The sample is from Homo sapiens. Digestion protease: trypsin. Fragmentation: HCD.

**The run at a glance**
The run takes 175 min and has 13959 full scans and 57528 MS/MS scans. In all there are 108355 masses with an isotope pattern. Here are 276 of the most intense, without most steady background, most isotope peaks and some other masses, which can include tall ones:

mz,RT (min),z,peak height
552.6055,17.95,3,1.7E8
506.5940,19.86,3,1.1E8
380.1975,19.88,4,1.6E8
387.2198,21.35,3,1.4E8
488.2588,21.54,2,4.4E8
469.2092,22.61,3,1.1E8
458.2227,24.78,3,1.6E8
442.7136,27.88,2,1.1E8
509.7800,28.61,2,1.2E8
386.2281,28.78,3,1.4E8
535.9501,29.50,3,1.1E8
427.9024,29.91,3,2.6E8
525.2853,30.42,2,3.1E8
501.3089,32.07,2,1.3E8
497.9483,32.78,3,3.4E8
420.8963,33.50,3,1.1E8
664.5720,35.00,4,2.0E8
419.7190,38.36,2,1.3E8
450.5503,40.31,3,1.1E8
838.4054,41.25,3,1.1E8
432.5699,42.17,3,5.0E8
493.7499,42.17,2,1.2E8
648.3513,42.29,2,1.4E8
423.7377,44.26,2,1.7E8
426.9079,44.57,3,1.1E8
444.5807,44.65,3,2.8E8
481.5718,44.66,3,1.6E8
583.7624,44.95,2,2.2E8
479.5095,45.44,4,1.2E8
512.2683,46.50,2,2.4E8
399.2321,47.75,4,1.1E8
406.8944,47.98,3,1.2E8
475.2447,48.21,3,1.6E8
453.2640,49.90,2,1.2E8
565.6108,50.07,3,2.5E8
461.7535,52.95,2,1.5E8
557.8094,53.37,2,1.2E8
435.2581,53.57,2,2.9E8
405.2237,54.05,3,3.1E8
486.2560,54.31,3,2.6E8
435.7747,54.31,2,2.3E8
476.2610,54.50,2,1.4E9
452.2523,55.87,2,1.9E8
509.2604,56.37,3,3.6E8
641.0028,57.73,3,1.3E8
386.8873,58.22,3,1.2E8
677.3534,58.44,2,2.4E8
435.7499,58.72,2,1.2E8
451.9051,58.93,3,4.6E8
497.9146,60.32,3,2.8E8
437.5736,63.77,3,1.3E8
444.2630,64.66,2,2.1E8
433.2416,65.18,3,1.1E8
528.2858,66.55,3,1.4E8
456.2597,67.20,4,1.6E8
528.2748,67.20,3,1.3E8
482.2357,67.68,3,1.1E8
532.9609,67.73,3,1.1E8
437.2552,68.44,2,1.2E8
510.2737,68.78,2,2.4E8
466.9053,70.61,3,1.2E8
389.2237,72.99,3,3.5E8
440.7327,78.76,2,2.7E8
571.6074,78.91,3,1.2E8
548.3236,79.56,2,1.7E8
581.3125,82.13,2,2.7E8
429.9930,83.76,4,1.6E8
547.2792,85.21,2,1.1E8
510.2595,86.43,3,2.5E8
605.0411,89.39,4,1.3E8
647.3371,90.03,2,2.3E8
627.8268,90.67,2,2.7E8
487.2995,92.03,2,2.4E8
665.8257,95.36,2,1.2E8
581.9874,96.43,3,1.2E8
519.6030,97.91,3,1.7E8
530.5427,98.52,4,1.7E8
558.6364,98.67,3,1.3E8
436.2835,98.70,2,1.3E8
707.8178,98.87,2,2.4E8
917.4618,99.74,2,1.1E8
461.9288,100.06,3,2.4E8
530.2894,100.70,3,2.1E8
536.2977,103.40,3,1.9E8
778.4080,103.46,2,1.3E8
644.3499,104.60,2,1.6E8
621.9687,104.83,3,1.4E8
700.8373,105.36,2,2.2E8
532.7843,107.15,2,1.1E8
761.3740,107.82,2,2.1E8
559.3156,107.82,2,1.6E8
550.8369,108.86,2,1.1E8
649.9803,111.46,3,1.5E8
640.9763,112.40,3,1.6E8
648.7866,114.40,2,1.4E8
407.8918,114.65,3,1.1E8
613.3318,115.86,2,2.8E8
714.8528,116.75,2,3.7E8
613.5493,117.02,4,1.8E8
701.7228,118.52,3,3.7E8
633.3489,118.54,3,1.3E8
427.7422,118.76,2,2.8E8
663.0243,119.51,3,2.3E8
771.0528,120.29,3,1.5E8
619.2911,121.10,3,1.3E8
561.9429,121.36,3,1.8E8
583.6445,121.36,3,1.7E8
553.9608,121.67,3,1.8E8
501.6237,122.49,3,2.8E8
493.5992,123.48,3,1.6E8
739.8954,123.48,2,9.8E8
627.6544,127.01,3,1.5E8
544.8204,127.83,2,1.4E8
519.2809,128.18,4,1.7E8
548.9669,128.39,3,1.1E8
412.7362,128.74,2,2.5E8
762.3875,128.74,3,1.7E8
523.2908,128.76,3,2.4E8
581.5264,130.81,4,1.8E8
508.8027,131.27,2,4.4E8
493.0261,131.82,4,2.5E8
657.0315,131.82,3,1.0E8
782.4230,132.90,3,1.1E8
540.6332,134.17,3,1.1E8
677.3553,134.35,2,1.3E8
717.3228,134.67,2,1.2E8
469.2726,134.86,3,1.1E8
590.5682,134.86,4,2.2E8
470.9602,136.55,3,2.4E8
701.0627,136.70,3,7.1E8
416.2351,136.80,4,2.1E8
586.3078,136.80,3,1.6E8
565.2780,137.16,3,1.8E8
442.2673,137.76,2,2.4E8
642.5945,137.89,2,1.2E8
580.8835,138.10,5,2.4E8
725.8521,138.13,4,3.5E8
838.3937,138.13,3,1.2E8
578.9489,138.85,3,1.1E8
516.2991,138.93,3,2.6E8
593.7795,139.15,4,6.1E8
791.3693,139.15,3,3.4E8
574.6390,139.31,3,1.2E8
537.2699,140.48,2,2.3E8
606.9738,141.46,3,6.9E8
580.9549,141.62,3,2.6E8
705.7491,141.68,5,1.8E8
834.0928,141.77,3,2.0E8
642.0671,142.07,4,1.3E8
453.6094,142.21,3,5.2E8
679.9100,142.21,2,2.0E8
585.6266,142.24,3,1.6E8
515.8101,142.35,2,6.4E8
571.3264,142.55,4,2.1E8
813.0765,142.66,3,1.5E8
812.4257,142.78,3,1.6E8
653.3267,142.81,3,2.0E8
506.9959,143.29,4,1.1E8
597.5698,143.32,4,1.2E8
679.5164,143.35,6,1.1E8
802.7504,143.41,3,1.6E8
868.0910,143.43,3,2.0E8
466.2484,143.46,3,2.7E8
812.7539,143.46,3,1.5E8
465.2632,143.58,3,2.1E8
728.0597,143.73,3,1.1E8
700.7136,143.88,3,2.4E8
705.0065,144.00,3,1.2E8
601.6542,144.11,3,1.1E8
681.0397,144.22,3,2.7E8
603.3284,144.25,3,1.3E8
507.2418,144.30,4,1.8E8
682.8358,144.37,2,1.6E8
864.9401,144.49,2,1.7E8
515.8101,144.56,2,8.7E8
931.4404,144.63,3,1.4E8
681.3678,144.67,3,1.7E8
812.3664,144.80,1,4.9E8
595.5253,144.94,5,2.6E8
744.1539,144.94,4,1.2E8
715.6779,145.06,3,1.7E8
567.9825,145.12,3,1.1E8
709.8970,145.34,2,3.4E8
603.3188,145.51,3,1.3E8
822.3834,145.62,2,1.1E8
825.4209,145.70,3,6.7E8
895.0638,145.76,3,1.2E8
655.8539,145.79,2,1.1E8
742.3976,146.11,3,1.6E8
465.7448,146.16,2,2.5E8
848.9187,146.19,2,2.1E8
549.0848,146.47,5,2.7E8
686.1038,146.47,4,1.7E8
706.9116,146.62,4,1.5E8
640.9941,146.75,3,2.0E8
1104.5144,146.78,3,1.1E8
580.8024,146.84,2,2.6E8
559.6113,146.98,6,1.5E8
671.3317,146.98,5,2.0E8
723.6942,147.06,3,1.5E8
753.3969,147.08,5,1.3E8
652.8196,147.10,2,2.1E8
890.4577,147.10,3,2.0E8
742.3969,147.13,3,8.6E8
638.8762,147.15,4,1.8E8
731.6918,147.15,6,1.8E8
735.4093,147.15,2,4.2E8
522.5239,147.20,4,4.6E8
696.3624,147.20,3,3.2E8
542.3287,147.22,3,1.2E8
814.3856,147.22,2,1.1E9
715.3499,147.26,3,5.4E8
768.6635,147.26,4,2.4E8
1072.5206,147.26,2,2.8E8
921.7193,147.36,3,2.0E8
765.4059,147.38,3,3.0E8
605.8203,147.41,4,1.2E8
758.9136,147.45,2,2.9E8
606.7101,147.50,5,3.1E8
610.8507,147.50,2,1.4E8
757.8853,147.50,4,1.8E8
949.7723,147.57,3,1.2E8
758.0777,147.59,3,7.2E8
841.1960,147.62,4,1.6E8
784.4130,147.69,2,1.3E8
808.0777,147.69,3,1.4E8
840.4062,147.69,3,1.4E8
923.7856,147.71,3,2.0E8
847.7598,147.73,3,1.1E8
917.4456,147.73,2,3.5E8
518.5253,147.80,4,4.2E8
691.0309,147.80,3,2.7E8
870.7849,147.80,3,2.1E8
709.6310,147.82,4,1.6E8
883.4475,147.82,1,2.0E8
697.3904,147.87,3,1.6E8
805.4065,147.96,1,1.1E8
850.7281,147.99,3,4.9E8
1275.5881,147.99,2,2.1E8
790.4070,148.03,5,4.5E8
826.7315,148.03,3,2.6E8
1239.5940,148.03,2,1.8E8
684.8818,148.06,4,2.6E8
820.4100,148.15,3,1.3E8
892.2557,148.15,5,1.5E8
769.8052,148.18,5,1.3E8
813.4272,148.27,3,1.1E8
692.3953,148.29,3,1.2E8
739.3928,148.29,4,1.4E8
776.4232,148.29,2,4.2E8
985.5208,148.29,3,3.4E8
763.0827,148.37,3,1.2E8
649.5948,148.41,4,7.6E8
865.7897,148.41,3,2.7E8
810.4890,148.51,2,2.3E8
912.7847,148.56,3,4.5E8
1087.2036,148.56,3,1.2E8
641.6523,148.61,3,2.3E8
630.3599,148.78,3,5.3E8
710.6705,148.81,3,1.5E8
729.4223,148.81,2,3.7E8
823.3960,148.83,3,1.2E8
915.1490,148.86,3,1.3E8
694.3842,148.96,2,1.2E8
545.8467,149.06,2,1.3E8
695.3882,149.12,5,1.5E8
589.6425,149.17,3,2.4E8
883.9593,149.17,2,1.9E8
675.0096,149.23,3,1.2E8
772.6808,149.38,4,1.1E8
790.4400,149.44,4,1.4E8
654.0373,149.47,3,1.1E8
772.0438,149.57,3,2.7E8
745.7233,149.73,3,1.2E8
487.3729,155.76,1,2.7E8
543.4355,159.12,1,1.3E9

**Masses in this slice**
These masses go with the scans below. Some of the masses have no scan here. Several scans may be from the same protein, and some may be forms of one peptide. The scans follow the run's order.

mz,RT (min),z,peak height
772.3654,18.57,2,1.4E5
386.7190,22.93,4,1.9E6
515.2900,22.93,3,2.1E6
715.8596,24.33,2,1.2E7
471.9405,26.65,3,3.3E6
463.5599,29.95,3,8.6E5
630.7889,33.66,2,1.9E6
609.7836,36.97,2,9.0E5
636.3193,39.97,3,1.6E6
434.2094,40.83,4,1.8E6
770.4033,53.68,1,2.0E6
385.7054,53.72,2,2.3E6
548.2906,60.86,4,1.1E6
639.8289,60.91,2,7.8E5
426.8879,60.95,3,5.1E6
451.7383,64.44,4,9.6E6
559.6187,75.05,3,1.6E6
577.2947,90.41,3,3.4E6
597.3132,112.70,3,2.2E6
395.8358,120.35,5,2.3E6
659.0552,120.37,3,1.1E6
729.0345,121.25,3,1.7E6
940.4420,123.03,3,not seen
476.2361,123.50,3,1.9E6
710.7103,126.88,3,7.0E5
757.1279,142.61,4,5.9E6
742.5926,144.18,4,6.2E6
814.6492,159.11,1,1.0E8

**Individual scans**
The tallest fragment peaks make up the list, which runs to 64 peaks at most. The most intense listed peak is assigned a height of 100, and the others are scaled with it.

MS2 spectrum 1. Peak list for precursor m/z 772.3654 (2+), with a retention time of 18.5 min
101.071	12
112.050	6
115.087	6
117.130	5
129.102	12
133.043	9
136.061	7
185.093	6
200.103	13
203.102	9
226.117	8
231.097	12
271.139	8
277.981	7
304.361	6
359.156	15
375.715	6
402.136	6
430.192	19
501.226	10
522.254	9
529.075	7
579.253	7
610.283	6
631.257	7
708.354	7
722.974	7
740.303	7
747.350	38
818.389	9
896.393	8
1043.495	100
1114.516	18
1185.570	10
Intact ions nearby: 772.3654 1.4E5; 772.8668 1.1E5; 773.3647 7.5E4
Best candidate: TEQAAPQAPASSEEK
ID confidence: 99%
Not ruled out: none found
Source protein: Neuromodulin (GAP43, P17677)
Explained peaks: imm(Q) 101.071, y1-H2O 129.102, QA internal 200.103, a2 203.102, PQ internal 226.117, b2 231.097, QAA internal 271.139, b3 359.156, b4 430.192, b5 501.226, y10(2+) 522.254, y5 579.253, y7 747.350, y8 818.389, y10 1043.495, y12 1185.570

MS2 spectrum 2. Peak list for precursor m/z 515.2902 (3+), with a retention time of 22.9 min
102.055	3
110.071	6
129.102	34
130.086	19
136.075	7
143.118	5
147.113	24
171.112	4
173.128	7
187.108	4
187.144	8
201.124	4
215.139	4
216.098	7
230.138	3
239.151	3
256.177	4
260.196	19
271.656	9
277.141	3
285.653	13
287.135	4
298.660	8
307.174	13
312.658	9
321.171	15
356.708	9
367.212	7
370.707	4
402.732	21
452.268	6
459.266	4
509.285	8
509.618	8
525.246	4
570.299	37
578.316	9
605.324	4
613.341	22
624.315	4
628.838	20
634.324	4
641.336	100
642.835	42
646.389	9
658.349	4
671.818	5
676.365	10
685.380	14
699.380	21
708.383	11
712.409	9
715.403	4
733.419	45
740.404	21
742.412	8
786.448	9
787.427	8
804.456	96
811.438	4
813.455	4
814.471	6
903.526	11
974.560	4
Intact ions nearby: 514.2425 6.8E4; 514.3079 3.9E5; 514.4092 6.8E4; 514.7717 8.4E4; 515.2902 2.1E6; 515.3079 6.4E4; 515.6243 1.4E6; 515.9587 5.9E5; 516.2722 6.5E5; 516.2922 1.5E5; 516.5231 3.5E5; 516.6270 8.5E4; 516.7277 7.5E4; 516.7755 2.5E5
Best candidate: VREGQAVASTRELK
ID confidence: 99%
Not ruled out: none found
Source protein: EVI5-like protein (EVI5L, Q96CN4)
Explained peaks: imm(E) 102.055, y1-H2O 129.102, y1-NH3 130.086, AV-CO internal 143.118, y1 147.113, AV internal 171.112, b2-NH3 239.151, b2 256.177, y2 260.196, b5-NH3(2+) 277.141, b5(2+) 285.653, b6-NH3(2+) 312.658, b6(2+) 321.171, y6(2+) 367.212, b7(2+) 370.707, y7(2+) 402.732, y8(2+) 452.268, p-H2O(3+) 509.285, p-NH3(3+) 509.618, b5 570.299, b11(2+) 578.316, a6 613.341, b6-NH3 624.315, b12-NH3(2+) 634.324, b6 641.336, b12(2+) 642.835, y5 646.389, b13(2+) 699.380, a7 712.409, y6-H2O 715.403, y6 733.419, b7 740.404, y7-H2O 786.448, y7-NH3 787.427, y7 804.456, b8 811.438, y8 903.526, y9 974.560

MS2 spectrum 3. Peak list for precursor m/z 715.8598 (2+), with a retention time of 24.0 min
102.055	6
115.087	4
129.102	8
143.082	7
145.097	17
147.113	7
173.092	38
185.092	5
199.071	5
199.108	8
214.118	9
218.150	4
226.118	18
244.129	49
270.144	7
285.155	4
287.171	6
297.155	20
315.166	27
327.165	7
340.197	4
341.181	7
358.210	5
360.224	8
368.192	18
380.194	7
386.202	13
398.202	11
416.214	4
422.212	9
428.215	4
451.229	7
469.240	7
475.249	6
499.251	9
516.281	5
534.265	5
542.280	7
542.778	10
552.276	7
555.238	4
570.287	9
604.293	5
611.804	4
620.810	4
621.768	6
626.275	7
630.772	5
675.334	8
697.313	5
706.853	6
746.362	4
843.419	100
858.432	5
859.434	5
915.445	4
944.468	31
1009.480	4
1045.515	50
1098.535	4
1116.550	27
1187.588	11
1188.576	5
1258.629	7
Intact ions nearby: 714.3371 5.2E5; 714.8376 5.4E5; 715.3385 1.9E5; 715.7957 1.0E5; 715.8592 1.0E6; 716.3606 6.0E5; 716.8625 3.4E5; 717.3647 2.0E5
Best candidate: TAAAATTPAAEDAAAK
ID confidence: 99%
Not ruled out: none found
Source protein: Neuromodulin (GAP43, P17677)
Explained peaks: imm(E) 102.055, AA-CO internal 115.087, y1-H2O 129.102, AA internal 143.082, a2 145.097, y1 147.113, b2 173.092, TP internal 199.108, AAA internal 214.118, y2 218.150, b3-H2O 226.118, b3 244.129, TPA internal 270.144, AAAA internal 285.155, a4 287.171, b4-H2O 297.155, b4 315.166, TPAA internal 341.181, a5 358.210, y4 360.224, b5-H2O 368.192, b5 386.202, y9(2+) 422.212, b6-H2O 469.240, y5 475.249, PAAEDA internal 555.238, b7-H2O 570.287, y6 604.293, y14-H2O(2+) 620.810, y7 675.334, p-H2O(2+) 706.853, y8 746.362, y9 843.419, y10 944.468, y11 1045.515, y12-H2O 1098.535, y12 1116.550, y13 1187.588, y14 1258.629

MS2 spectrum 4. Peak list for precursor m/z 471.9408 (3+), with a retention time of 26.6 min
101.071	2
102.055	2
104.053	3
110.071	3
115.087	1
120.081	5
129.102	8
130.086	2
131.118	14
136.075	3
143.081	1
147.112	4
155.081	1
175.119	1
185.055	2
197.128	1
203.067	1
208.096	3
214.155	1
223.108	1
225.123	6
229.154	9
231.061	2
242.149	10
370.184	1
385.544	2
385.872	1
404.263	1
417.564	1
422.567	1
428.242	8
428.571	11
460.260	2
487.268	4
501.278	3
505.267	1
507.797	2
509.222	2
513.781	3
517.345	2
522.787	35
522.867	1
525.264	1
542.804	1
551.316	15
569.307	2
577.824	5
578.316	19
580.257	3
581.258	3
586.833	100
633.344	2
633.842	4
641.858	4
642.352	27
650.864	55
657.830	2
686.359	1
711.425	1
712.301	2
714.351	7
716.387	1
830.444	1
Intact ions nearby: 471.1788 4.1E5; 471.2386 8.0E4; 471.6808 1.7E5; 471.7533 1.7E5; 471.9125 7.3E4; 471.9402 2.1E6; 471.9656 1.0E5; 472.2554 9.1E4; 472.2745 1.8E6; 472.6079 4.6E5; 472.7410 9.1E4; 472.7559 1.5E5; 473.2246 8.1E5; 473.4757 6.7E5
Best candidate: IQASFRGHITRK
ID confidence: 99%
Not ruled out: none found
Source protein: Neuromodulin (GAP43, P17677)
Explained peaks: imm(Q) 101.071, imm(H) 110.071, imm(F) 120.081, y1-H2O 129.102, y1-NH3 130.086, y1 147.112, a2 214.155, b2-NH3 225.123, b2 242.149, y3 404.263, y8(2+) 507.797, y4 517.345, y9-NH3(2+) 542.804, y9(2+) 551.316, y10-H2O(2+) 577.824, y10-NH3(2+) 578.316, y10(2+) 586.833, y11-H2O(2+) 641.858, y11-NH3(2+) 642.352, y11(2+) 650.864, b6-NH3 686.359, y6 711.425

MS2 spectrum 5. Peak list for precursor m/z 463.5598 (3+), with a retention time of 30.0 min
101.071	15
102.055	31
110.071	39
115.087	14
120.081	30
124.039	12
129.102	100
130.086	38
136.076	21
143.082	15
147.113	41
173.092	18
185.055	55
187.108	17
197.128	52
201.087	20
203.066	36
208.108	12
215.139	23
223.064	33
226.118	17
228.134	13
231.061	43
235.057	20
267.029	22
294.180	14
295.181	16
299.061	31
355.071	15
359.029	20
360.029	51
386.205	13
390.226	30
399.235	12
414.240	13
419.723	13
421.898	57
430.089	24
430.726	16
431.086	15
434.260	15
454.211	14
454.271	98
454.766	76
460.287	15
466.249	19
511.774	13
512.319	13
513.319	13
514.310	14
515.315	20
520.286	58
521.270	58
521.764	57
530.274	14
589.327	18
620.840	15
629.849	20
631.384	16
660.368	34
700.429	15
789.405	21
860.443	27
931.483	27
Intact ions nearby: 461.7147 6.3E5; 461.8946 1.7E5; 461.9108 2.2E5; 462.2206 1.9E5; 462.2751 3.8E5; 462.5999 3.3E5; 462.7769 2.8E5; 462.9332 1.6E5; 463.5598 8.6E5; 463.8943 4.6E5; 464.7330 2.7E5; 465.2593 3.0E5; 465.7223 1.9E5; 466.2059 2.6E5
Best candidate: DDVQAAEAEANKK
ID confidence: 99%
Not ruled out: none found
Source protein: Neuromodulin (GAP43, P17677)
Explained peaks: imm(Q) 101.071, imm(E) 102.055, y1-H2O 129.102, y1-NH3 130.086, y1 147.113, a2 203.066, b2 231.061, y7-H2O(2+) 386.205, y8(2+) 430.726, y4 460.287, y9(2+) 466.249, y10-H2O(2+) 521.270, y10-NH3(2+) 521.764, y10(2+) 530.274, y5 589.327, y6 660.368, y7 789.405, y8 860.443, y9 931.483

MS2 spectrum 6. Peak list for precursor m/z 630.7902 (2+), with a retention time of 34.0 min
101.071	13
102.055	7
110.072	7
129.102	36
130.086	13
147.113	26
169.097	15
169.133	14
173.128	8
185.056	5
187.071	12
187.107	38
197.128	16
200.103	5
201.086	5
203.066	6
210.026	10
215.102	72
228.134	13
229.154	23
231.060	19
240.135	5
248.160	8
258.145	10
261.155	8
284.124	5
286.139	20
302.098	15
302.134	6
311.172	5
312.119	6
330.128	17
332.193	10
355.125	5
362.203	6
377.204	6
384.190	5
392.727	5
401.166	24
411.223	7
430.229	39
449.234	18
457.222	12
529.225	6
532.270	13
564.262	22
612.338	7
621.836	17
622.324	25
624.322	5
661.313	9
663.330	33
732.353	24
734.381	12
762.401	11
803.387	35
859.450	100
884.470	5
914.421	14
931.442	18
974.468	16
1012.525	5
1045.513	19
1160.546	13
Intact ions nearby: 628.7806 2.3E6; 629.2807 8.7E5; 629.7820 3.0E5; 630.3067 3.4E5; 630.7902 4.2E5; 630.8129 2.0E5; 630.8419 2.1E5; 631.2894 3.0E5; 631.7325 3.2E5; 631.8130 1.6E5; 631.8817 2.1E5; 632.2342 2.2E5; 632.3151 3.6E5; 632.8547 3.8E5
Against scan 5, the neutral mass is about 128.09 Da lighter. Shared peaks include scan 5's b2 and y1. Shifted by that mass: that scan's y4 to 332.193 (y3 here), y6 to 532.270 (y5 here), y7 to 661.313 (y6 here), y8 to 732.353 (y7 here), y9 to 803.387 (y8 here).
Best candidate: DDVQAAEAEANK
ID confidence: 99%
Not ruled out: none found
Source protein: Neuromodulin (GAP43, P17677)
Explained peaks: imm(Q) 101.071, imm(E) 102.055, y1-H2O 129.102, y1-NH3 130.086, y1 147.113, a2 203.066, b2 231.060, y2 261.155, a3 302.134, b3-H2O 312.119, b3 330.128, y3 332.193, AEAE internal 401.166, y9-H2O(2+) 457.222, b5 529.225, y5 532.270, y11-H2O(2+) 564.262, y6 661.313, y7 732.353, y8 803.387, y9-NH3 914.421, y9 931.442

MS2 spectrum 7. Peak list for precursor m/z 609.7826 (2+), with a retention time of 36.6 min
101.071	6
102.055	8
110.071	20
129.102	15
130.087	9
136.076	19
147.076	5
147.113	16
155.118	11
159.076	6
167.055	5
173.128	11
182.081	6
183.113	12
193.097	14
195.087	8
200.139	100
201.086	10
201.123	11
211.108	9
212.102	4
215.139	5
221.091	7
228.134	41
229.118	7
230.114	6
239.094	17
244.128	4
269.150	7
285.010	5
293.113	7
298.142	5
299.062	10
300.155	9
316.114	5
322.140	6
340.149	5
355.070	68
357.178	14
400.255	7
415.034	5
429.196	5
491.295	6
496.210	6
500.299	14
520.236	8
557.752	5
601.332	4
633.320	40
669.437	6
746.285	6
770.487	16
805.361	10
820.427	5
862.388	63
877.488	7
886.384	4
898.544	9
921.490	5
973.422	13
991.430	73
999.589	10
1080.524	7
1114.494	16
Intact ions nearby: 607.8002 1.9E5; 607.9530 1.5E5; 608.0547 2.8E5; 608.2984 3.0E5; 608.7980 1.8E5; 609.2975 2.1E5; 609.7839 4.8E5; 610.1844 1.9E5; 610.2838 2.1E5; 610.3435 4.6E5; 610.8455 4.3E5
Best candidate: QVEKNDDDQK
ID confidence: 85%
Not ruled out: QVEKNDDQDK, 5%
Two adjacent residues could be the other way round.
Source protein: Neuromodulin (GAP43, P17677)
Explained peaks (best match): a1 101.071, imm(E) 102.055, y1-H2O 129.102, y1-NH3 130.087, y1 147.113, a2 200.139, VE-CO internal 201.123, b2-NH3 211.108, b2 228.134, VE internal 229.118, b3-NH3 340.149, b3 357.178, y7 862.388, y8-H2O 973.422, y8 991.430

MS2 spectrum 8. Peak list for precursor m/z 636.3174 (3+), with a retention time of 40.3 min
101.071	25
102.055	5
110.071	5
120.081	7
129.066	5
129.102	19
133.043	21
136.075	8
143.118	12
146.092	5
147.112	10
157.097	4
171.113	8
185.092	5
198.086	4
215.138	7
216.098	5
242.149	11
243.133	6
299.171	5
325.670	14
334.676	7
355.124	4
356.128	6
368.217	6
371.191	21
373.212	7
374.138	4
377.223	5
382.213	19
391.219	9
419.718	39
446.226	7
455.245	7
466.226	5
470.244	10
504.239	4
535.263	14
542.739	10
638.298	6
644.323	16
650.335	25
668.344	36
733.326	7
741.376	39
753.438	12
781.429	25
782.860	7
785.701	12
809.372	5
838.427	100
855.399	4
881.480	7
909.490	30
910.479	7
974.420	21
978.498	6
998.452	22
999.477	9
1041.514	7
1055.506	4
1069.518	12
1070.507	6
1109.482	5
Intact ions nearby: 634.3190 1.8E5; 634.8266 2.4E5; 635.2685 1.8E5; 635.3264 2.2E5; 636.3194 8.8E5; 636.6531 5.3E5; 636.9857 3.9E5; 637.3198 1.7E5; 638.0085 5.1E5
Best candidate: ARAGGGPTLQC(+57.02)PPPSSPEK
ID confidence: 99%
Not ruled out: none found
Source protein: Membrane-bound acylglycerophosphatidylinositol O-acyltransferase MBOAT7 (MBOAT7, Q96N66)
Explained peaks: imm(Q) 101.071, imm(E) 102.055, AG internal 129.066, y1-H2O 129.102, imm(C(cam)) 133.043, y1 147.112, PS-CO internal 157.097, PS internal 185.092, TL internal 215.138, LQ internal 242.149, b8-H2O(2+) 325.670, b8(2+) 334.676, y7(2+) 371.191, y3 373.212, b9-H2O(2+) 382.213, b9(2+) 391.219, y8(2+) 419.718, b10(2+) 455.245, PPPSS internal 466.226, b6 470.244, b11(2+) 535.263, y6 644.323, b8-H2O 650.335, b8 668.344, y7 741.376, a9 753.438, b9 781.429, y8 838.427, b10 909.490, y9 998.452, b11 1069.518, y10-NH3 1109.482

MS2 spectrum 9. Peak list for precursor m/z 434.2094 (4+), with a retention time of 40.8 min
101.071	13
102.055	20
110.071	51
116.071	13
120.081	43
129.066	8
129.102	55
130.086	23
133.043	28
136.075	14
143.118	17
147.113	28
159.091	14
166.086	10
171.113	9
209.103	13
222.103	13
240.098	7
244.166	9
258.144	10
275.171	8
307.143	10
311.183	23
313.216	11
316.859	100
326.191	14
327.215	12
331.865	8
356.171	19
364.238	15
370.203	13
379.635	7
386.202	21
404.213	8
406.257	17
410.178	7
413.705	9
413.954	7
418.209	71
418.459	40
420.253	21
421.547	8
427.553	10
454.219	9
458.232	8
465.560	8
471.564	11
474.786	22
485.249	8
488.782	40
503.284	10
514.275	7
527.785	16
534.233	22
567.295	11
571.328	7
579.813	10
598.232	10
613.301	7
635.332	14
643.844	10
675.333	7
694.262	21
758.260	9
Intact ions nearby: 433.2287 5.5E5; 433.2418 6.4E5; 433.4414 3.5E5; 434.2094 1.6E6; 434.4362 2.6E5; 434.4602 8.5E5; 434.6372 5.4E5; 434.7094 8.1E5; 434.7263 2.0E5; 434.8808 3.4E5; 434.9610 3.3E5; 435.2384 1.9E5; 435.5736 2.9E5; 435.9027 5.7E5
Best candidate: RRAVGIWHC(+57.02)GSC(+57.02)M(+15.99)K
ID confidence: 90%
Not ruled out: none found
Source protein: Large ribosomal subunit protein eL43 (RPL37A, P61513)
Explained peaks: imm(H) 110.071, y1-H2O 129.102, y1-NH3 130.086, imm(C(cam)) 133.043, y1 147.113, imm(W) 159.091, b8(3+) 326.191, b6(2+) 327.215, y6(2+) 379.635, p-CH4SO(4+) 418.209, p-CH4SO(4+) M+1 418.459, b7(2+) 420.253, b11(3+) 427.553, b8(2+) 488.782, y5-CH4SO 534.233, y5 598.232, y6-CH4SO 694.262, y6 758.260

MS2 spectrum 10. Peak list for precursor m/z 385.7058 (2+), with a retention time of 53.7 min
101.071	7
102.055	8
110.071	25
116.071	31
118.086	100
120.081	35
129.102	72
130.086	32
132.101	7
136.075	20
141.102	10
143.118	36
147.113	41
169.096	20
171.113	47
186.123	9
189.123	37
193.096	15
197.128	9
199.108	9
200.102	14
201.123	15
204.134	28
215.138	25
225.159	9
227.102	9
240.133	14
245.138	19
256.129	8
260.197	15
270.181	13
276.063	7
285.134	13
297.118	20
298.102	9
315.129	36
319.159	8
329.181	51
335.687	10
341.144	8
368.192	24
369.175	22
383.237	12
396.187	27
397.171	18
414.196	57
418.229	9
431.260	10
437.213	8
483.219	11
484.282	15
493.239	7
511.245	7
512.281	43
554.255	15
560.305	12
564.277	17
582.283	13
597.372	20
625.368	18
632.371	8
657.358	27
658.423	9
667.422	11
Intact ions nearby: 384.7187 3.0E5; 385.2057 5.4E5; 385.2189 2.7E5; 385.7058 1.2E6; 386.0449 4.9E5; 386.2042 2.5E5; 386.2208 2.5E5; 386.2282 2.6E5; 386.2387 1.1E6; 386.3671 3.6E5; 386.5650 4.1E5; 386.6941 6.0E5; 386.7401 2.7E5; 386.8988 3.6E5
Best candidate: QADVPAAV
ID confidence: 99%
Not ruled out: none found
Source protein: Neuromodulin (GAP43, P17677)
Explained peaks: a1 101.071, y1 118.086, y2-H2O 171.113, y2 189.123, b2 200.102, PAA internal 240.133, b3-H2O 297.118, b3-NH3 298.102, b3 315.129, b4-H2O 396.187, b4-NH3 397.171, b4 414.196, b5-H2O 493.239, b5 511.245, b6-H2O 564.277, b6 582.283

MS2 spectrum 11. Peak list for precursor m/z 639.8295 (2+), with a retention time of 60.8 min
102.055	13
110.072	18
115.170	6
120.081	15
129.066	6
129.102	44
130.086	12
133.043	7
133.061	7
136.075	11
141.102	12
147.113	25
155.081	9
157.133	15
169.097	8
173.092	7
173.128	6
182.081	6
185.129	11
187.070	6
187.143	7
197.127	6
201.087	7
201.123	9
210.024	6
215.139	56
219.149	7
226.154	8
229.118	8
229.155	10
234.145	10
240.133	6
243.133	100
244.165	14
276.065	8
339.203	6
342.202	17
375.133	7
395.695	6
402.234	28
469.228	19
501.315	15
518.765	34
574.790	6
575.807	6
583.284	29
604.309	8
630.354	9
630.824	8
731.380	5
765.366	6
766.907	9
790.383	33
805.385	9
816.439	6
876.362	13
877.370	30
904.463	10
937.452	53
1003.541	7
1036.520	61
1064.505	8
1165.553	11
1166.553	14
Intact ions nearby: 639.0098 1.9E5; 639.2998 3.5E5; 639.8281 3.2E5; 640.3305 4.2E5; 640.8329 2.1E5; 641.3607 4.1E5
Best candidate: IEVFC(+57.02)ERTPK
ID confidence: 99%
Not ruled out: none found
Source protein: Peptidyl-prolyl cis-trans isomerase-like 3 (PPIL3, Q9H2H8)
Explained peaks: imm(E) 102.055, imm(F) 120.081, y1-H2O 129.102, y1-NH3 130.086, imm(C(cam)) 133.043, y1 147.113, EV-CO internal 201.123, a2 215.139, y2-H2O 226.154, EV internal 229.118, b2 243.133, y2 244.165, b3 342.202, y6(2+) 395.695, y7(2+) 469.228, y4 501.315, y8(2+) 518.765, y9(2+) 583.284, y5 630.354, p-H2O(2+) 630.824, y6 790.383, y7 937.452, y8 1036.520, y9 1165.553, y9 M+1 1166.553

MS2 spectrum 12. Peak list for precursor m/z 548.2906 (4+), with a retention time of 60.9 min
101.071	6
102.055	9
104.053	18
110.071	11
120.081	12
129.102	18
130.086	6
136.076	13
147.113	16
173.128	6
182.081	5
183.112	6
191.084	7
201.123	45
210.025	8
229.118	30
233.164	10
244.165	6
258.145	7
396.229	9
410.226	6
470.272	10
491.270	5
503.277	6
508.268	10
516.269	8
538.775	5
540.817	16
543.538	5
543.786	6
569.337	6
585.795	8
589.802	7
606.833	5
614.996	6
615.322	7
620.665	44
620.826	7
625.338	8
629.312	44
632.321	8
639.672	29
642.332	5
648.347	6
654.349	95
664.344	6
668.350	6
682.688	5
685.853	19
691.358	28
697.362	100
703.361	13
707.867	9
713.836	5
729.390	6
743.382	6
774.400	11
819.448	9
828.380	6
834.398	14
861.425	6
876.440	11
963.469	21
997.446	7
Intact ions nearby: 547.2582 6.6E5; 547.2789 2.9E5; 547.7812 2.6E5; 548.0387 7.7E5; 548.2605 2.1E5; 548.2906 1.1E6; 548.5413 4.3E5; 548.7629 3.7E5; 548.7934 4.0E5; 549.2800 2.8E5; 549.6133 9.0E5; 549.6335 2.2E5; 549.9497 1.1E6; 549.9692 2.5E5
Best candidate: RELAVVRQQC(+57.02)SSAAEDLQK as its M+2 isotope
ID confidence: 90%
Not ruled out: none found
Source protein: EVI5-like protein (EVI5L, Q96CN4)
Explained peaks: imm(Q) 101.071, imm(E) 102.055, y1-H2O 129.102, y1-NH3 130.086, y1 147.113, y2-NH3 258.145, b4 470.272, y4 503.277, b9(2+) 540.817, b5 569.337, b10(2+) 620.826, y5 632.321, b11(2+) 664.344, y6 703.361, b12(2+) 707.867, b13(2+) 743.382, y7 774.400, y8 861.425

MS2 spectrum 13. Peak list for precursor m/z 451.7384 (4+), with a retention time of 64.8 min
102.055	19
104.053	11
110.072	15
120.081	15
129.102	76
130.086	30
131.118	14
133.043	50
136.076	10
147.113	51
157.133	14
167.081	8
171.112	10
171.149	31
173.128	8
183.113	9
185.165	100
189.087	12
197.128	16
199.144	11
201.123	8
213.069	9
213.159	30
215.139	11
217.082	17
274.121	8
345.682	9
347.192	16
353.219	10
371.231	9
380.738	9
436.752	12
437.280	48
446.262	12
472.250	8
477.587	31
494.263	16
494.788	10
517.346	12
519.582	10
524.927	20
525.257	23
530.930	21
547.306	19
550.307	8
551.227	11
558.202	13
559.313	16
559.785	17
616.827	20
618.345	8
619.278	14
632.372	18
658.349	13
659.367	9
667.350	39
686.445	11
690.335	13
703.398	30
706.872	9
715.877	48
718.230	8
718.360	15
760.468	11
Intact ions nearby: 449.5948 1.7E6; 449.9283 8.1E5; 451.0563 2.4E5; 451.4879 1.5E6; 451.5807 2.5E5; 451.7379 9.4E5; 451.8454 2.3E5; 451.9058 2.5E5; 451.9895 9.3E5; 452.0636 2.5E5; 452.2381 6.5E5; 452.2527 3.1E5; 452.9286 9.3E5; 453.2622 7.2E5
Best candidate: VISALAEMDSGPNKNKK as its M+2 isotope
ID confidence: 50%
Not ruled out: VISALAEMDSGPN(+0.98)KNKK as its M+1 isotope, 35%
Either deamidation, or the instrument picked a heavier isotope.
Source protein: Kinesin-like protein KIF1A (KIF1A, Q12756)
Explained peaks (best match): imm(E) 102.055, imm(M) 104.053, y1-H2O 129.102, y1-NH3 130.086, y1 147.113, a2 185.165, b2 213.159, b4-H2O 353.219, b4 371.231, y8(2+) 436.752, y9(2+) 494.263, y4 517.346, y10(2+) 559.785

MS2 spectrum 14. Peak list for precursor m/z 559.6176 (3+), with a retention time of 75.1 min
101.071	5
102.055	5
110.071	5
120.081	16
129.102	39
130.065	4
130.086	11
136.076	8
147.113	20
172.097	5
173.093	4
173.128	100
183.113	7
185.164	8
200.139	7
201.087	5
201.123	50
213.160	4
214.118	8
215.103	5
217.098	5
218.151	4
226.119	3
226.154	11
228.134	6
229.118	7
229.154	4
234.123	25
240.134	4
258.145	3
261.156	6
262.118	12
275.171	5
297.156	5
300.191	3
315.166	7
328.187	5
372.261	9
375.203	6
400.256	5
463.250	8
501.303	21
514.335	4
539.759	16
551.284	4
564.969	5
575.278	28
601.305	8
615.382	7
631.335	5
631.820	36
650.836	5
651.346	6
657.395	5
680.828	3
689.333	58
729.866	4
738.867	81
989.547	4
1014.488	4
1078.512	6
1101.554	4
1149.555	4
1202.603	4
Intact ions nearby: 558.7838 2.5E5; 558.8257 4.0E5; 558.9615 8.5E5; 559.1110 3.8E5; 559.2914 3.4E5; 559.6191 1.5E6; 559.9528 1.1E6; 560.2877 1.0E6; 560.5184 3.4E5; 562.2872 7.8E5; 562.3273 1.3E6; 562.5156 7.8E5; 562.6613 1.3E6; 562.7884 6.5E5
Best candidate: SLVDLAGSERADSTGAK
ID confidence: 99%
Not ruled out: none found
Source protein: Kinesin-like protein KIF1A (KIF1A, Q12756) (or a close relative)
Explained peaks: imm(E) 102.055, y1-H2O 129.102, y1-NH3 130.086, y1 147.113, a2 173.128, b2-H2O 183.113, LV-CO internal 185.164, y2-H2O 200.139, b2 201.123, LV internal 213.160, VD internal 215.103, y2 218.151, DL internal 229.118, y3-NH3 258.145, y3 275.171, b3 300.191, LVD internal 328.187, y5 463.250, y11(2+) 539.759, y12(2+) 575.278, y13(2+) 631.820, y14(2+) 689.333, y15-H2O(2+) 729.866, y15(2+) 738.867, y11 1078.512, y12 1149.555

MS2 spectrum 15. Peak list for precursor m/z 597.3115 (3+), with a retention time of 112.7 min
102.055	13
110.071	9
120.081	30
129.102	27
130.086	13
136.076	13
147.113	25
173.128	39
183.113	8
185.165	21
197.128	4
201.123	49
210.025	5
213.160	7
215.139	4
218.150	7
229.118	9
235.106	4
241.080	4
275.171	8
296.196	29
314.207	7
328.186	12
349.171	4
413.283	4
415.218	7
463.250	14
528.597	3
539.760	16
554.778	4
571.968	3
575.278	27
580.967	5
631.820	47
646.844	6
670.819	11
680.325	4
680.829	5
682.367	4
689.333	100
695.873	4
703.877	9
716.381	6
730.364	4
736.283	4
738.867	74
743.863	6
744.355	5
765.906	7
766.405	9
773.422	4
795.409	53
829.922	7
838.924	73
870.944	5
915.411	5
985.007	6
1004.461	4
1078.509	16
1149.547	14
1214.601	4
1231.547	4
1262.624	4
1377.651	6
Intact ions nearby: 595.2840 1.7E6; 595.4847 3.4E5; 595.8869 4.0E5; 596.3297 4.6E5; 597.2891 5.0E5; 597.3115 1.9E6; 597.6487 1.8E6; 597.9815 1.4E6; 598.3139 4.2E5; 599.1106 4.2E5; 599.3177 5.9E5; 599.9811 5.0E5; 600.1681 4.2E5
Compared with scan 14, the neutral mass is about 113.08 Da heavier. Recurring here: scan 14's y5, y11, y11(2+), y12, y12(2+), y13(2+), y14(2+) and y15(2+). Moved by the same mass: that scan's b2 to 314.207 (b3 here).
Best candidate: ISLVDLAGSERADSTGAK
ID confidence: 99%
Not ruled out: none found
Source protein: Kinesin-like protein KIF1A (KIF1A, Q12756) (or a close relative)
Explained peaks: imm(E) 102.055, y1-H2O 129.102, y1-NH3 130.086, y1 147.113, a2 173.128, b2-H2O 183.113, LV-CO internal 185.165, b2 201.123, LV internal 213.160, y2 218.150, DL internal 229.118, y3 275.171, b3-H2O 296.196, b3 314.207, LVD internal 328.186, SLVD internal 415.218, y5 463.250, y11(2+) 539.760, y12(2+) 575.278, y13(2+) 631.820, y14-H2O(2+) 680.325, y14-H2O(2+) M+1 680.829, y14(2+) 689.333, y15(2+) 738.867, y16(2+) 795.409, y17-H2O(2+) 829.922, y17(2+) 838.924, y10-NH3 1004.461, y11 1078.509, y12 1149.547, y13 1262.624, y14 1377.651

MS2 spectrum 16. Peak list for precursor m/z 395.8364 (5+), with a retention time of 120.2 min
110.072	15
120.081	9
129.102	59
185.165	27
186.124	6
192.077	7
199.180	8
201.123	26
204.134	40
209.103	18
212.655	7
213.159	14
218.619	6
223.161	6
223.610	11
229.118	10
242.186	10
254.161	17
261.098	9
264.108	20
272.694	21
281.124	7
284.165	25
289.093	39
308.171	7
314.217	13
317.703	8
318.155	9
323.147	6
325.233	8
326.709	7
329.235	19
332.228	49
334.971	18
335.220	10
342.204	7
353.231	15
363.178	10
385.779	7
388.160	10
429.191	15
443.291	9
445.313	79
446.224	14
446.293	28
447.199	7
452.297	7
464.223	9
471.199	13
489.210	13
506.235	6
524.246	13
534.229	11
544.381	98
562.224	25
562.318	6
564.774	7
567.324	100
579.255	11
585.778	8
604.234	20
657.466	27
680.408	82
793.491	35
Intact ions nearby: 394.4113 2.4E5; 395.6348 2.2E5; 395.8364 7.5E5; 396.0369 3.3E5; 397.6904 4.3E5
Best candidate: NAHVTDPRVVDLLVIKGK as its M+1 isotope
ID confidence: 99%
Not ruled out: none found
Source protein: NADH dehydrogenase [ubiquinone] 1 alpha subcomplex subunit 6 (NDUFA6, P56556)
Explained peaks: imm(H) 110.072, y1-H2O 129.102, y2-H2O 186.124, y2 204.134, y4(2+) 223.161, y5(2+) 272.694, AHV internal 308.171, y3-H2O 314.217, b3 323.147, y6(2+) 329.235, y3 332.228, DLL internal 342.204, PRV internal 353.231, y7(2+) 385.779, y8(2+) 443.291, y4 445.313, b8(2+) 446.224, y12(3+) 446.293, PRVV internal 452.297, b5-NH3 506.235, y5 544.381, PRVVD internal 567.324, y6 657.466, PRVVDL internal 680.408

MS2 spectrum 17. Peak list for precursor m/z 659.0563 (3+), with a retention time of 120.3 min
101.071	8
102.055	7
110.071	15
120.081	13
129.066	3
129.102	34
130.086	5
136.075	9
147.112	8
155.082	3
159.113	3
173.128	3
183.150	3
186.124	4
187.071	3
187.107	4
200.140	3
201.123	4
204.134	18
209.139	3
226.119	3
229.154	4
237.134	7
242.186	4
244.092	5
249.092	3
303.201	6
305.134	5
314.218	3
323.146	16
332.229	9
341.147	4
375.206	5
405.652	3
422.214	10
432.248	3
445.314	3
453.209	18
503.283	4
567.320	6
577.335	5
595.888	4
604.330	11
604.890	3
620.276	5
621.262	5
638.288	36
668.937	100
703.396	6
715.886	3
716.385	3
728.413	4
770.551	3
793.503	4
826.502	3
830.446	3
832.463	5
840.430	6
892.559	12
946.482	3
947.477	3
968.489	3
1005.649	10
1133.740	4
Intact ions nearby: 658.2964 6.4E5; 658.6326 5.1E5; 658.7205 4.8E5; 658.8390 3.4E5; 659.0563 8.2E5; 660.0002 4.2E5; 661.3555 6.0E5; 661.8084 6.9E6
Best candidate: NAHVTDPRVVDLLVIKGK as its M+1 isotope
ID confidence: 99%
Not ruled out: none found
Source protein: NADH dehydrogenase [ubiquinone] 1 alpha subcomplex subunit 6 (NDUFA6, P56556)
Explained peaks: imm(H) 110.071, y1-H2O 129.102, y1-NH3 130.086, y1 147.112, VT-CO internal 173.128, y2-H2O 186.124, y2-NH3 187.107, VT internal 201.123, y2 204.134, HV-CO internal 209.139, HV internal 237.134, IK internal 242.186, b3-H2O 305.134, y3-H2O 314.218, b3 323.146, y3 332.229, b4 422.214, y4 445.314, HVTD internal 453.209, b6-H2O 620.276, b6-NH3 621.262, b6 638.288, y12(2+) 668.937, b13(2+) 715.886, b13(2+) M+1 716.385, y7 770.551, y15(2+) 826.502

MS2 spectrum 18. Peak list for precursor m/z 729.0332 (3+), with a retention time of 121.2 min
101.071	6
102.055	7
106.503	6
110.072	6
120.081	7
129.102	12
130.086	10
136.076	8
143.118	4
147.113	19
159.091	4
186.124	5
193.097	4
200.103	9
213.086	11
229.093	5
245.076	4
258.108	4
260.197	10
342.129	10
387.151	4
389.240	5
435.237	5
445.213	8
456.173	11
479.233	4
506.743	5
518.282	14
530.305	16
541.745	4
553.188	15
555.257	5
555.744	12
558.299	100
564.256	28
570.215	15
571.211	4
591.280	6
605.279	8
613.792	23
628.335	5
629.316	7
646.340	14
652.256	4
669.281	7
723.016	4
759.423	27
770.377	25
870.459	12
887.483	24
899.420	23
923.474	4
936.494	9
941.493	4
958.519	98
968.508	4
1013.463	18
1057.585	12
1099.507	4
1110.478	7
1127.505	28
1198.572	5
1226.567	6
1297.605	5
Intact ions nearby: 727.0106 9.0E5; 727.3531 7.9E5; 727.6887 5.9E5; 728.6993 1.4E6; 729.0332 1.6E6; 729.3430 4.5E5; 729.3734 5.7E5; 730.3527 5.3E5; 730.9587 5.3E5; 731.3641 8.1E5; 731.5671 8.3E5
Best candidate: RNSSLPDENNVAQLQEELK as its M+1 isotope
ID confidence: 99%
Not ruled out: none found
Source protein: EVI5-like protein (EVI5L, Q96CN4)
Explained peaks: imm(Q) 101.071, imm(E) 102.055, y1-H2O 129.102, y1-NH3 130.086, y1 147.113, AQ internal 200.103, PD internal 213.086, NN internal 229.093, DE internal 245.076, QE internal 258.108, y2 260.197, PDE internal 342.129, QEE internal 387.151, y3 389.240, y7-H2O(2+) 435.237, b4 445.213, PDEN internal 456.173, y4 518.282, a5 530.305, b10-H2O(2+) 555.257, b10-NH3(2+) 555.744, b5 558.299, b10(2+) 564.256, PDENN internal 570.215, b11-NH3(2+) 605.279, b11(2+) 613.792, y5-H2O 628.335, y5-NH3 629.316, y5 646.340, PDENNV internal 669.281, y6 759.423, b7 770.377, y7 887.483, b8 899.420, y8-NH3 941.493, y8 958.519, b9 1013.463, y9 1057.585, a10 1099.507, b10-NH3 1110.478, b10 1127.505, a11 1198.572, b11 1226.567, b12 1297.605

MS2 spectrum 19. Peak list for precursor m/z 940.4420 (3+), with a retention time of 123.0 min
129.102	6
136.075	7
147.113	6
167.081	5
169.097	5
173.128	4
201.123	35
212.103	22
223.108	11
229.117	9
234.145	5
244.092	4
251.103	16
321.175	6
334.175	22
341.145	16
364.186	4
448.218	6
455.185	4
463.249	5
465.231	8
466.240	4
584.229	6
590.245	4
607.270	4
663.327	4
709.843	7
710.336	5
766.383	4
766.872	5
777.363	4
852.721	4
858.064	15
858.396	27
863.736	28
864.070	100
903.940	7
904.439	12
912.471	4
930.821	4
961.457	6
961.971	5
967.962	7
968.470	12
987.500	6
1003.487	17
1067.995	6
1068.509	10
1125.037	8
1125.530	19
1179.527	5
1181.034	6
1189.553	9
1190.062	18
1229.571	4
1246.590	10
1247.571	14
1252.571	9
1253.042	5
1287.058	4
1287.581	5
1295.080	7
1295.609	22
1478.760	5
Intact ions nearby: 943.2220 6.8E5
Best candidate: DIPNENEAQFQIRDC(+57.02)PLNAEAASSK as its M+2 isotope
ID confidence: 98%
Not ruled out: none found
Source protein: AP-1 complex subunit beta-1 (AP1B1, Q10567)
Explained peaks: y1-H2O 129.102, y1 147.113, a2 201.123, b2 229.117, y2 234.145, y3 321.175, PNE internal 341.145, PNEN internal 455.185, y5 463.249, PNENE internal 584.229, y7 663.327, y13(2+) 709.843, y14(2+) 766.383, y8 777.363, y23(3+) 863.736, y23(3+) M+1 864.070, y16(2+) 903.940, y16(2+) M+1 904.439, y17(2+) 967.962, y17(2+) M+1 968.470, y10 987.500, y18(2+) 1003.487, y19(2+) 1067.995, y20(2+) 1125.037, y20(2+) M+1 1125.530, y21-NH3(2+) 1181.034, y21(2+) 1189.553, y21(2+) M+1 1190.062, y22(2+) 1246.590, y23(2+) 1295.080

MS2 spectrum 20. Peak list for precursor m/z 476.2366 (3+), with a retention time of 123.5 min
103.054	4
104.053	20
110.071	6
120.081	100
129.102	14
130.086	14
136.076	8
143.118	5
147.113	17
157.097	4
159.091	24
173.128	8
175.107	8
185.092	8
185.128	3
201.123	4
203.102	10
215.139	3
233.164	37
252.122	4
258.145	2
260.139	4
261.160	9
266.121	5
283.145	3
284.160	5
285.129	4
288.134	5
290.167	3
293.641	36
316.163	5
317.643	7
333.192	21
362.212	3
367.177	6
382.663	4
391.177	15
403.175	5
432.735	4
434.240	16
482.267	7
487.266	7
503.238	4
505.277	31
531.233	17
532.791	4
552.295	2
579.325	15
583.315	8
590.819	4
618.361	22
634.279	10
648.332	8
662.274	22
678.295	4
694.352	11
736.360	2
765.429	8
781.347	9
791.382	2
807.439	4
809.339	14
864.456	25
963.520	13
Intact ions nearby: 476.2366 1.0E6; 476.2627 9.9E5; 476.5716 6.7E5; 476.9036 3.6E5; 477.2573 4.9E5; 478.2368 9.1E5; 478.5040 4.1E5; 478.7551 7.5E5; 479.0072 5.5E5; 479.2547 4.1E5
Best candidate: MDRQMFLATWK
ID confidence: 99%
Not ruled out: none found
Source protein: AP-1 complex subunit beta-1 (AP1B1, Q10567)
Explained peaks: imm(M) 104.053, imm(F) 120.081, y1-H2O 129.102, y1-NH3 130.086, y1 147.113, imm(W) 159.091, LA internal 185.128, FL-CO internal 233.164, TW-CO internal 260.139, FL internal 261.160, b4(2+) 266.121, TW internal 288.134, y2-NH3 316.163, y2 333.192, b3 403.175, y3 434.240, y4-H2O 487.266, a4 503.238, y4 505.277, b4 531.233, y9(2+) 590.819, y5 618.361, a5 634.279, y10(2+) 648.332, b5 662.274, y6 765.429, a6 781.347, b6 809.339

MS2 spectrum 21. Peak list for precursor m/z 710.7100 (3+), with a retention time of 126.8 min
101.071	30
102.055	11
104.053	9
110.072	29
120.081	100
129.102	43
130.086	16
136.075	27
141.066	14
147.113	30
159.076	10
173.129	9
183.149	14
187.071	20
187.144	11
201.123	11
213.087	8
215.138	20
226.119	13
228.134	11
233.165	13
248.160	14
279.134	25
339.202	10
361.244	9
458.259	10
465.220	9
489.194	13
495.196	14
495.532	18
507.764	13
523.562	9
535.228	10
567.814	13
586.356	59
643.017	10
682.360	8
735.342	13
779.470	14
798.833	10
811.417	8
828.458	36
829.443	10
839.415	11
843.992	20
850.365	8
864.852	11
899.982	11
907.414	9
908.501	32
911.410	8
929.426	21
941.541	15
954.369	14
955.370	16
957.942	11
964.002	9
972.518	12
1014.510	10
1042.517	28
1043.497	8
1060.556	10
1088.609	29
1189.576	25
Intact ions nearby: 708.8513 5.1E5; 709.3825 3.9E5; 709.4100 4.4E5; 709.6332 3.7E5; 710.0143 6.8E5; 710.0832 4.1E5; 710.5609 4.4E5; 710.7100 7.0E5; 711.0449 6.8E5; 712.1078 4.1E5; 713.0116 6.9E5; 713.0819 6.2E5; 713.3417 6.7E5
Best candidate: ADQEEVRTIFINQPQLTK
ID confidence: 99%
Not ruled out: none found
Source protein: Phospholipid-transporting ATPase IA (ATP8A1, Q9Y2Q0)
Explained peaks: imm(Q) 101.071, imm(E) 102.055, imm(F) 120.081, y1-H2O 129.102, y1-NH3 130.086, y1 147.113, a2 159.076, b2 187.071, TI-CO internal 187.144, TI internal 215.138, QP internal 226.119, IN internal 228.134, y2 248.160, PQL internal 339.202, y3 361.244, b8(2+) 465.220, y5 586.356, y7 828.458, y15-NH3(2+) 899.982, y15(2+) 908.501, b8 929.426, y8 941.541, b9 1042.517, y9 1088.609, b10 1189.576

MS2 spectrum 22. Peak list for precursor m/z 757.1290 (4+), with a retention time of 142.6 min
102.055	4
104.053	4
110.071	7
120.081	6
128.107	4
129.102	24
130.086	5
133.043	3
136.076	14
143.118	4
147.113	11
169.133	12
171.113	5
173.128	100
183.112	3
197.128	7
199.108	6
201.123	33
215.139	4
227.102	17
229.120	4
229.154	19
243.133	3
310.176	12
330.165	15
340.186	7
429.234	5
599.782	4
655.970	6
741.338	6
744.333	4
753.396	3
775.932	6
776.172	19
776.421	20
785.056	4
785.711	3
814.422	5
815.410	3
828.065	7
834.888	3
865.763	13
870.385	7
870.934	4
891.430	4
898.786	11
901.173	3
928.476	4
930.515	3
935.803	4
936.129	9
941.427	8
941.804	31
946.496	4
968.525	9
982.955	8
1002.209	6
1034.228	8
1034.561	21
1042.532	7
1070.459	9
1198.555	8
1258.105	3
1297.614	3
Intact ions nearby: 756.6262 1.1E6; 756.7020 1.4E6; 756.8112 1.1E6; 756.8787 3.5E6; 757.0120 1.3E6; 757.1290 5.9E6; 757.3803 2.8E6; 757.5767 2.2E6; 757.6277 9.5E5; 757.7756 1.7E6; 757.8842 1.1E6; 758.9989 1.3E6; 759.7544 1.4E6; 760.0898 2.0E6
Best candidate: SIEVIENRMAVLNEQVKEAEGSSAEYK as its M+2 isotope
ID confidence: 55%
Not ruled out: SIEVIEN(+0.98)RMAVLNEQVKEAEGSSAEYK as its M+1 isotope, 40%
Either deamidation, or the instrument picked a heavier isotope.
Source protein: Nuclear autoantigenic sperm protein (NASP, P49321)
Explained peaks (best match): imm(E) 102.055, imm(M) 104.053, y1-H2O 129.102, y1-NH3 130.086, imm(Y) 136.076, AV-CO internal 143.118, y1 147.113, AV internal 171.113, a2 173.128, b2-H2O 183.112, b2 201.123, IE-CO internal 215.139, EV internal 229.120, IE internal 243.133, y2 310.176, b3 330.165, b4 429.234, y11(2+) 599.782, y7 741.338, y21(3+) 785.056, y22(3+) 828.065, y15(2+) 834.888, y23(3+) 865.763, y8 870.385, y16(2+) 891.430, y24(3+) 898.786, y9 941.427, y25(3+) 941.804, b17-H2O(2+) 968.525, y10 1070.459, y11 1198.555, y12 1297.614

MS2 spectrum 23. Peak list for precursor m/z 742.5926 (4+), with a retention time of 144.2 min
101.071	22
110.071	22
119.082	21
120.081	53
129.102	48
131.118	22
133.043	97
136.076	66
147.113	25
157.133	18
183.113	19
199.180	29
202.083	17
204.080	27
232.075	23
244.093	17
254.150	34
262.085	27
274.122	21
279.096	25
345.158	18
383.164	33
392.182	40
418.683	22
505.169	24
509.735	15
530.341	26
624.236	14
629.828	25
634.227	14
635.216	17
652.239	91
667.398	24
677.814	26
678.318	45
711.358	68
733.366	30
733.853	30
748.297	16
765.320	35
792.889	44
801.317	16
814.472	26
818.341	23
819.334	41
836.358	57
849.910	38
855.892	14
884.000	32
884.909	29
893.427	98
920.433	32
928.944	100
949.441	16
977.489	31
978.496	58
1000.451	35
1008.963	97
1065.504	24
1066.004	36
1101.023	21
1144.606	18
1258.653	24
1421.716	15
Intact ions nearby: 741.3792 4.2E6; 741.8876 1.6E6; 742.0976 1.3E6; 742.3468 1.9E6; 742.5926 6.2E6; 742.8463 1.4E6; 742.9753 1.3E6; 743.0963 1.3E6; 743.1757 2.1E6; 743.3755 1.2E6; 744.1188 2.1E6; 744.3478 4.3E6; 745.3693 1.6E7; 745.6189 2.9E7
Best candidate: TC(+57.02)ENFLALC(+57.02)ASNYYNGC(+57.02)IFHRNIK as its M+2 isotope
ID confidence: 99%
Not ruled out: none found
Source protein: Peptidyl-prolyl cis-trans isomerase-like 3 (PPIL3, Q9H2H8)
Explained peaks: imm(H) 110.071, imm(F) 120.081, y1-H2O 129.102, imm(C(cam)) 133.043, imm(Y) 136.076, y1 147.113, SN internal 202.083, C(+57.02)A-CO internal 204.080, C(+57.02)A internal 232.075, EN internal 244.093, b2 262.085, LC(+57.02) internal 274.122, ALC(+57.02) internal 345.158, b4 505.169, y4 530.341, y10(2+) 629.828, b5-H2O 634.227, b5-NH3 635.216, b5 652.239, y5 667.398, y11(2+) 711.358, b6-NH3 748.297, b6 765.320, y12(2+) 792.889, y6 814.472, b7-H2O 818.341, b7-NH3 819.334, b7 836.358, y13(2+) 849.910, y14-NH3(2+) 884.909, y14(2+) 893.427, y15-NH3(2+) 920.433, y15(2+) 928.944, b8 949.441, y16-NH3(2+) 1000.451, y16(2+) 1008.963, y17(2+) 1065.504, y17(2+) M+1 1066.004, y18(2+) 1101.023, y9 1144.606, y10 1258.653, y11 1421.716

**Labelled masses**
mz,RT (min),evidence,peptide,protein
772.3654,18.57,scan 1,TEQAAPQAPASSEEK,GAP43
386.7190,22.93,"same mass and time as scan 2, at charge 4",VREGQAVASTRELK,EVI5L
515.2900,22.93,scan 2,VREGQAVASTRELK,EVI5L
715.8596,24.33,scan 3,TAAAATTPAAEDAAAK,GAP43
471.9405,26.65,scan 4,IQASFRGHITRK,GAP43
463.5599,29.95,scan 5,DDVQAAEAEANKK,GAP43
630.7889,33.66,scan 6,DDVQAAEAEANK,GAP43
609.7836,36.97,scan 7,QVEKNDDDQK,GAP43
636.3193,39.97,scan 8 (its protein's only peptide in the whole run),ARAGGGPTLQC(+57.02)PPPSSPEK,MBOAT7 (rests on one peptide)
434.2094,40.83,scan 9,RRAVGIWHC(+57.02)GSC(+57.02)M(+15.99)K,RPL37A
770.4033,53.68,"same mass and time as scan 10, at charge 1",QADVPAAV,GAP43
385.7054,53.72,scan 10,QADVPAAV,GAP43
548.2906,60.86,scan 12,RELAVVRQQC(+57.02)SSAAEDLQK as its M+2 isotope,EVI5L
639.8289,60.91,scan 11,IEVFC(+57.02)ERTPK,PPIL3
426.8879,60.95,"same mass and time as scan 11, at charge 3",IEVFC(+57.02)ERTPK,PPIL3
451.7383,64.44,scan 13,VISALAEMDSGPNKNKK as its M+2 isotope (uncertain),KIF1A
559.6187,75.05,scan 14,SLVDLAGSERADSTGAK,KIF1A (or a close relative)
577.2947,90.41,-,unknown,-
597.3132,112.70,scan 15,ISLVDLAGSERADSTGAK,KIF1A (or a close relative)
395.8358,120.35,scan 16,NAHVTDPRVVDLLVIKGK as its M+1 isotope,NDUFA6
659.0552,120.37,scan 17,NAHVTDPRVVDLLVIKGK as its M+1 isotope,NDUFA6
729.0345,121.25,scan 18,RNSSLPDENNVAQLQEELK as its M+1 isotope,EVI5L
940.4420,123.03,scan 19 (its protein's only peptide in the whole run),DIPNENEAQFQIRDC(+57.02)PLNAEAASSK as its M+2 isotope,AP1B1 (rests on one peptide)
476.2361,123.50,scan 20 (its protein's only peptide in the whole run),MDRQMFLATWK,AP1B1 (rests on one peptide)
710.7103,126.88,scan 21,ADQEEVRTIFINQPQLTK,ATP8A1
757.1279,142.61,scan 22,SIEVIENRMAVLNEQVKEAEGSSAEYK as its M+2 isotope (uncertain),NASP
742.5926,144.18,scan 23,TC(+57.02)ENFLALC(+57.02)ASNYYNGC(+57.02)IFHRNIK as its M+2 isotope,PPIL3
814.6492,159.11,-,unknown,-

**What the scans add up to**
- Scans 1, 3, 4, 5, 6, 7 and 10: 7 peptides of Neuromodulin (GAP43, P17677). These scans cover residues 10-19, 38-49, 57-69, 120-134 and 167-190 of its 238 residues.
- Scans 2, 12 and 18: 3 peptides of EVI5-like protein (EVI5L, Q96CN4). These scans cover residues 417-435, 491-509 and 513-526 of its 794 residues.
- Scans 11 and 23: 2 peptides of Peptidyl-prolyl cis-trans isomerase-like 3 (PPIL3, Q9H2H8). These scans cover residues 14-47 of its 161 residues.
- Scans 13, 14 and 15: 3 peptides of Kinesin-like protein KIF1A (KIF1A, Q12756). These scans cover residues 244-261 and 281-297 of its 1690 residues. 2 of the peptides could also come from a close relative.
- Scans 19 and 20: 2 peptides of AP-1 complex subunit beta-1 (AP1B1, Q10567). These scans cover residues 841-876 of its 949 residues.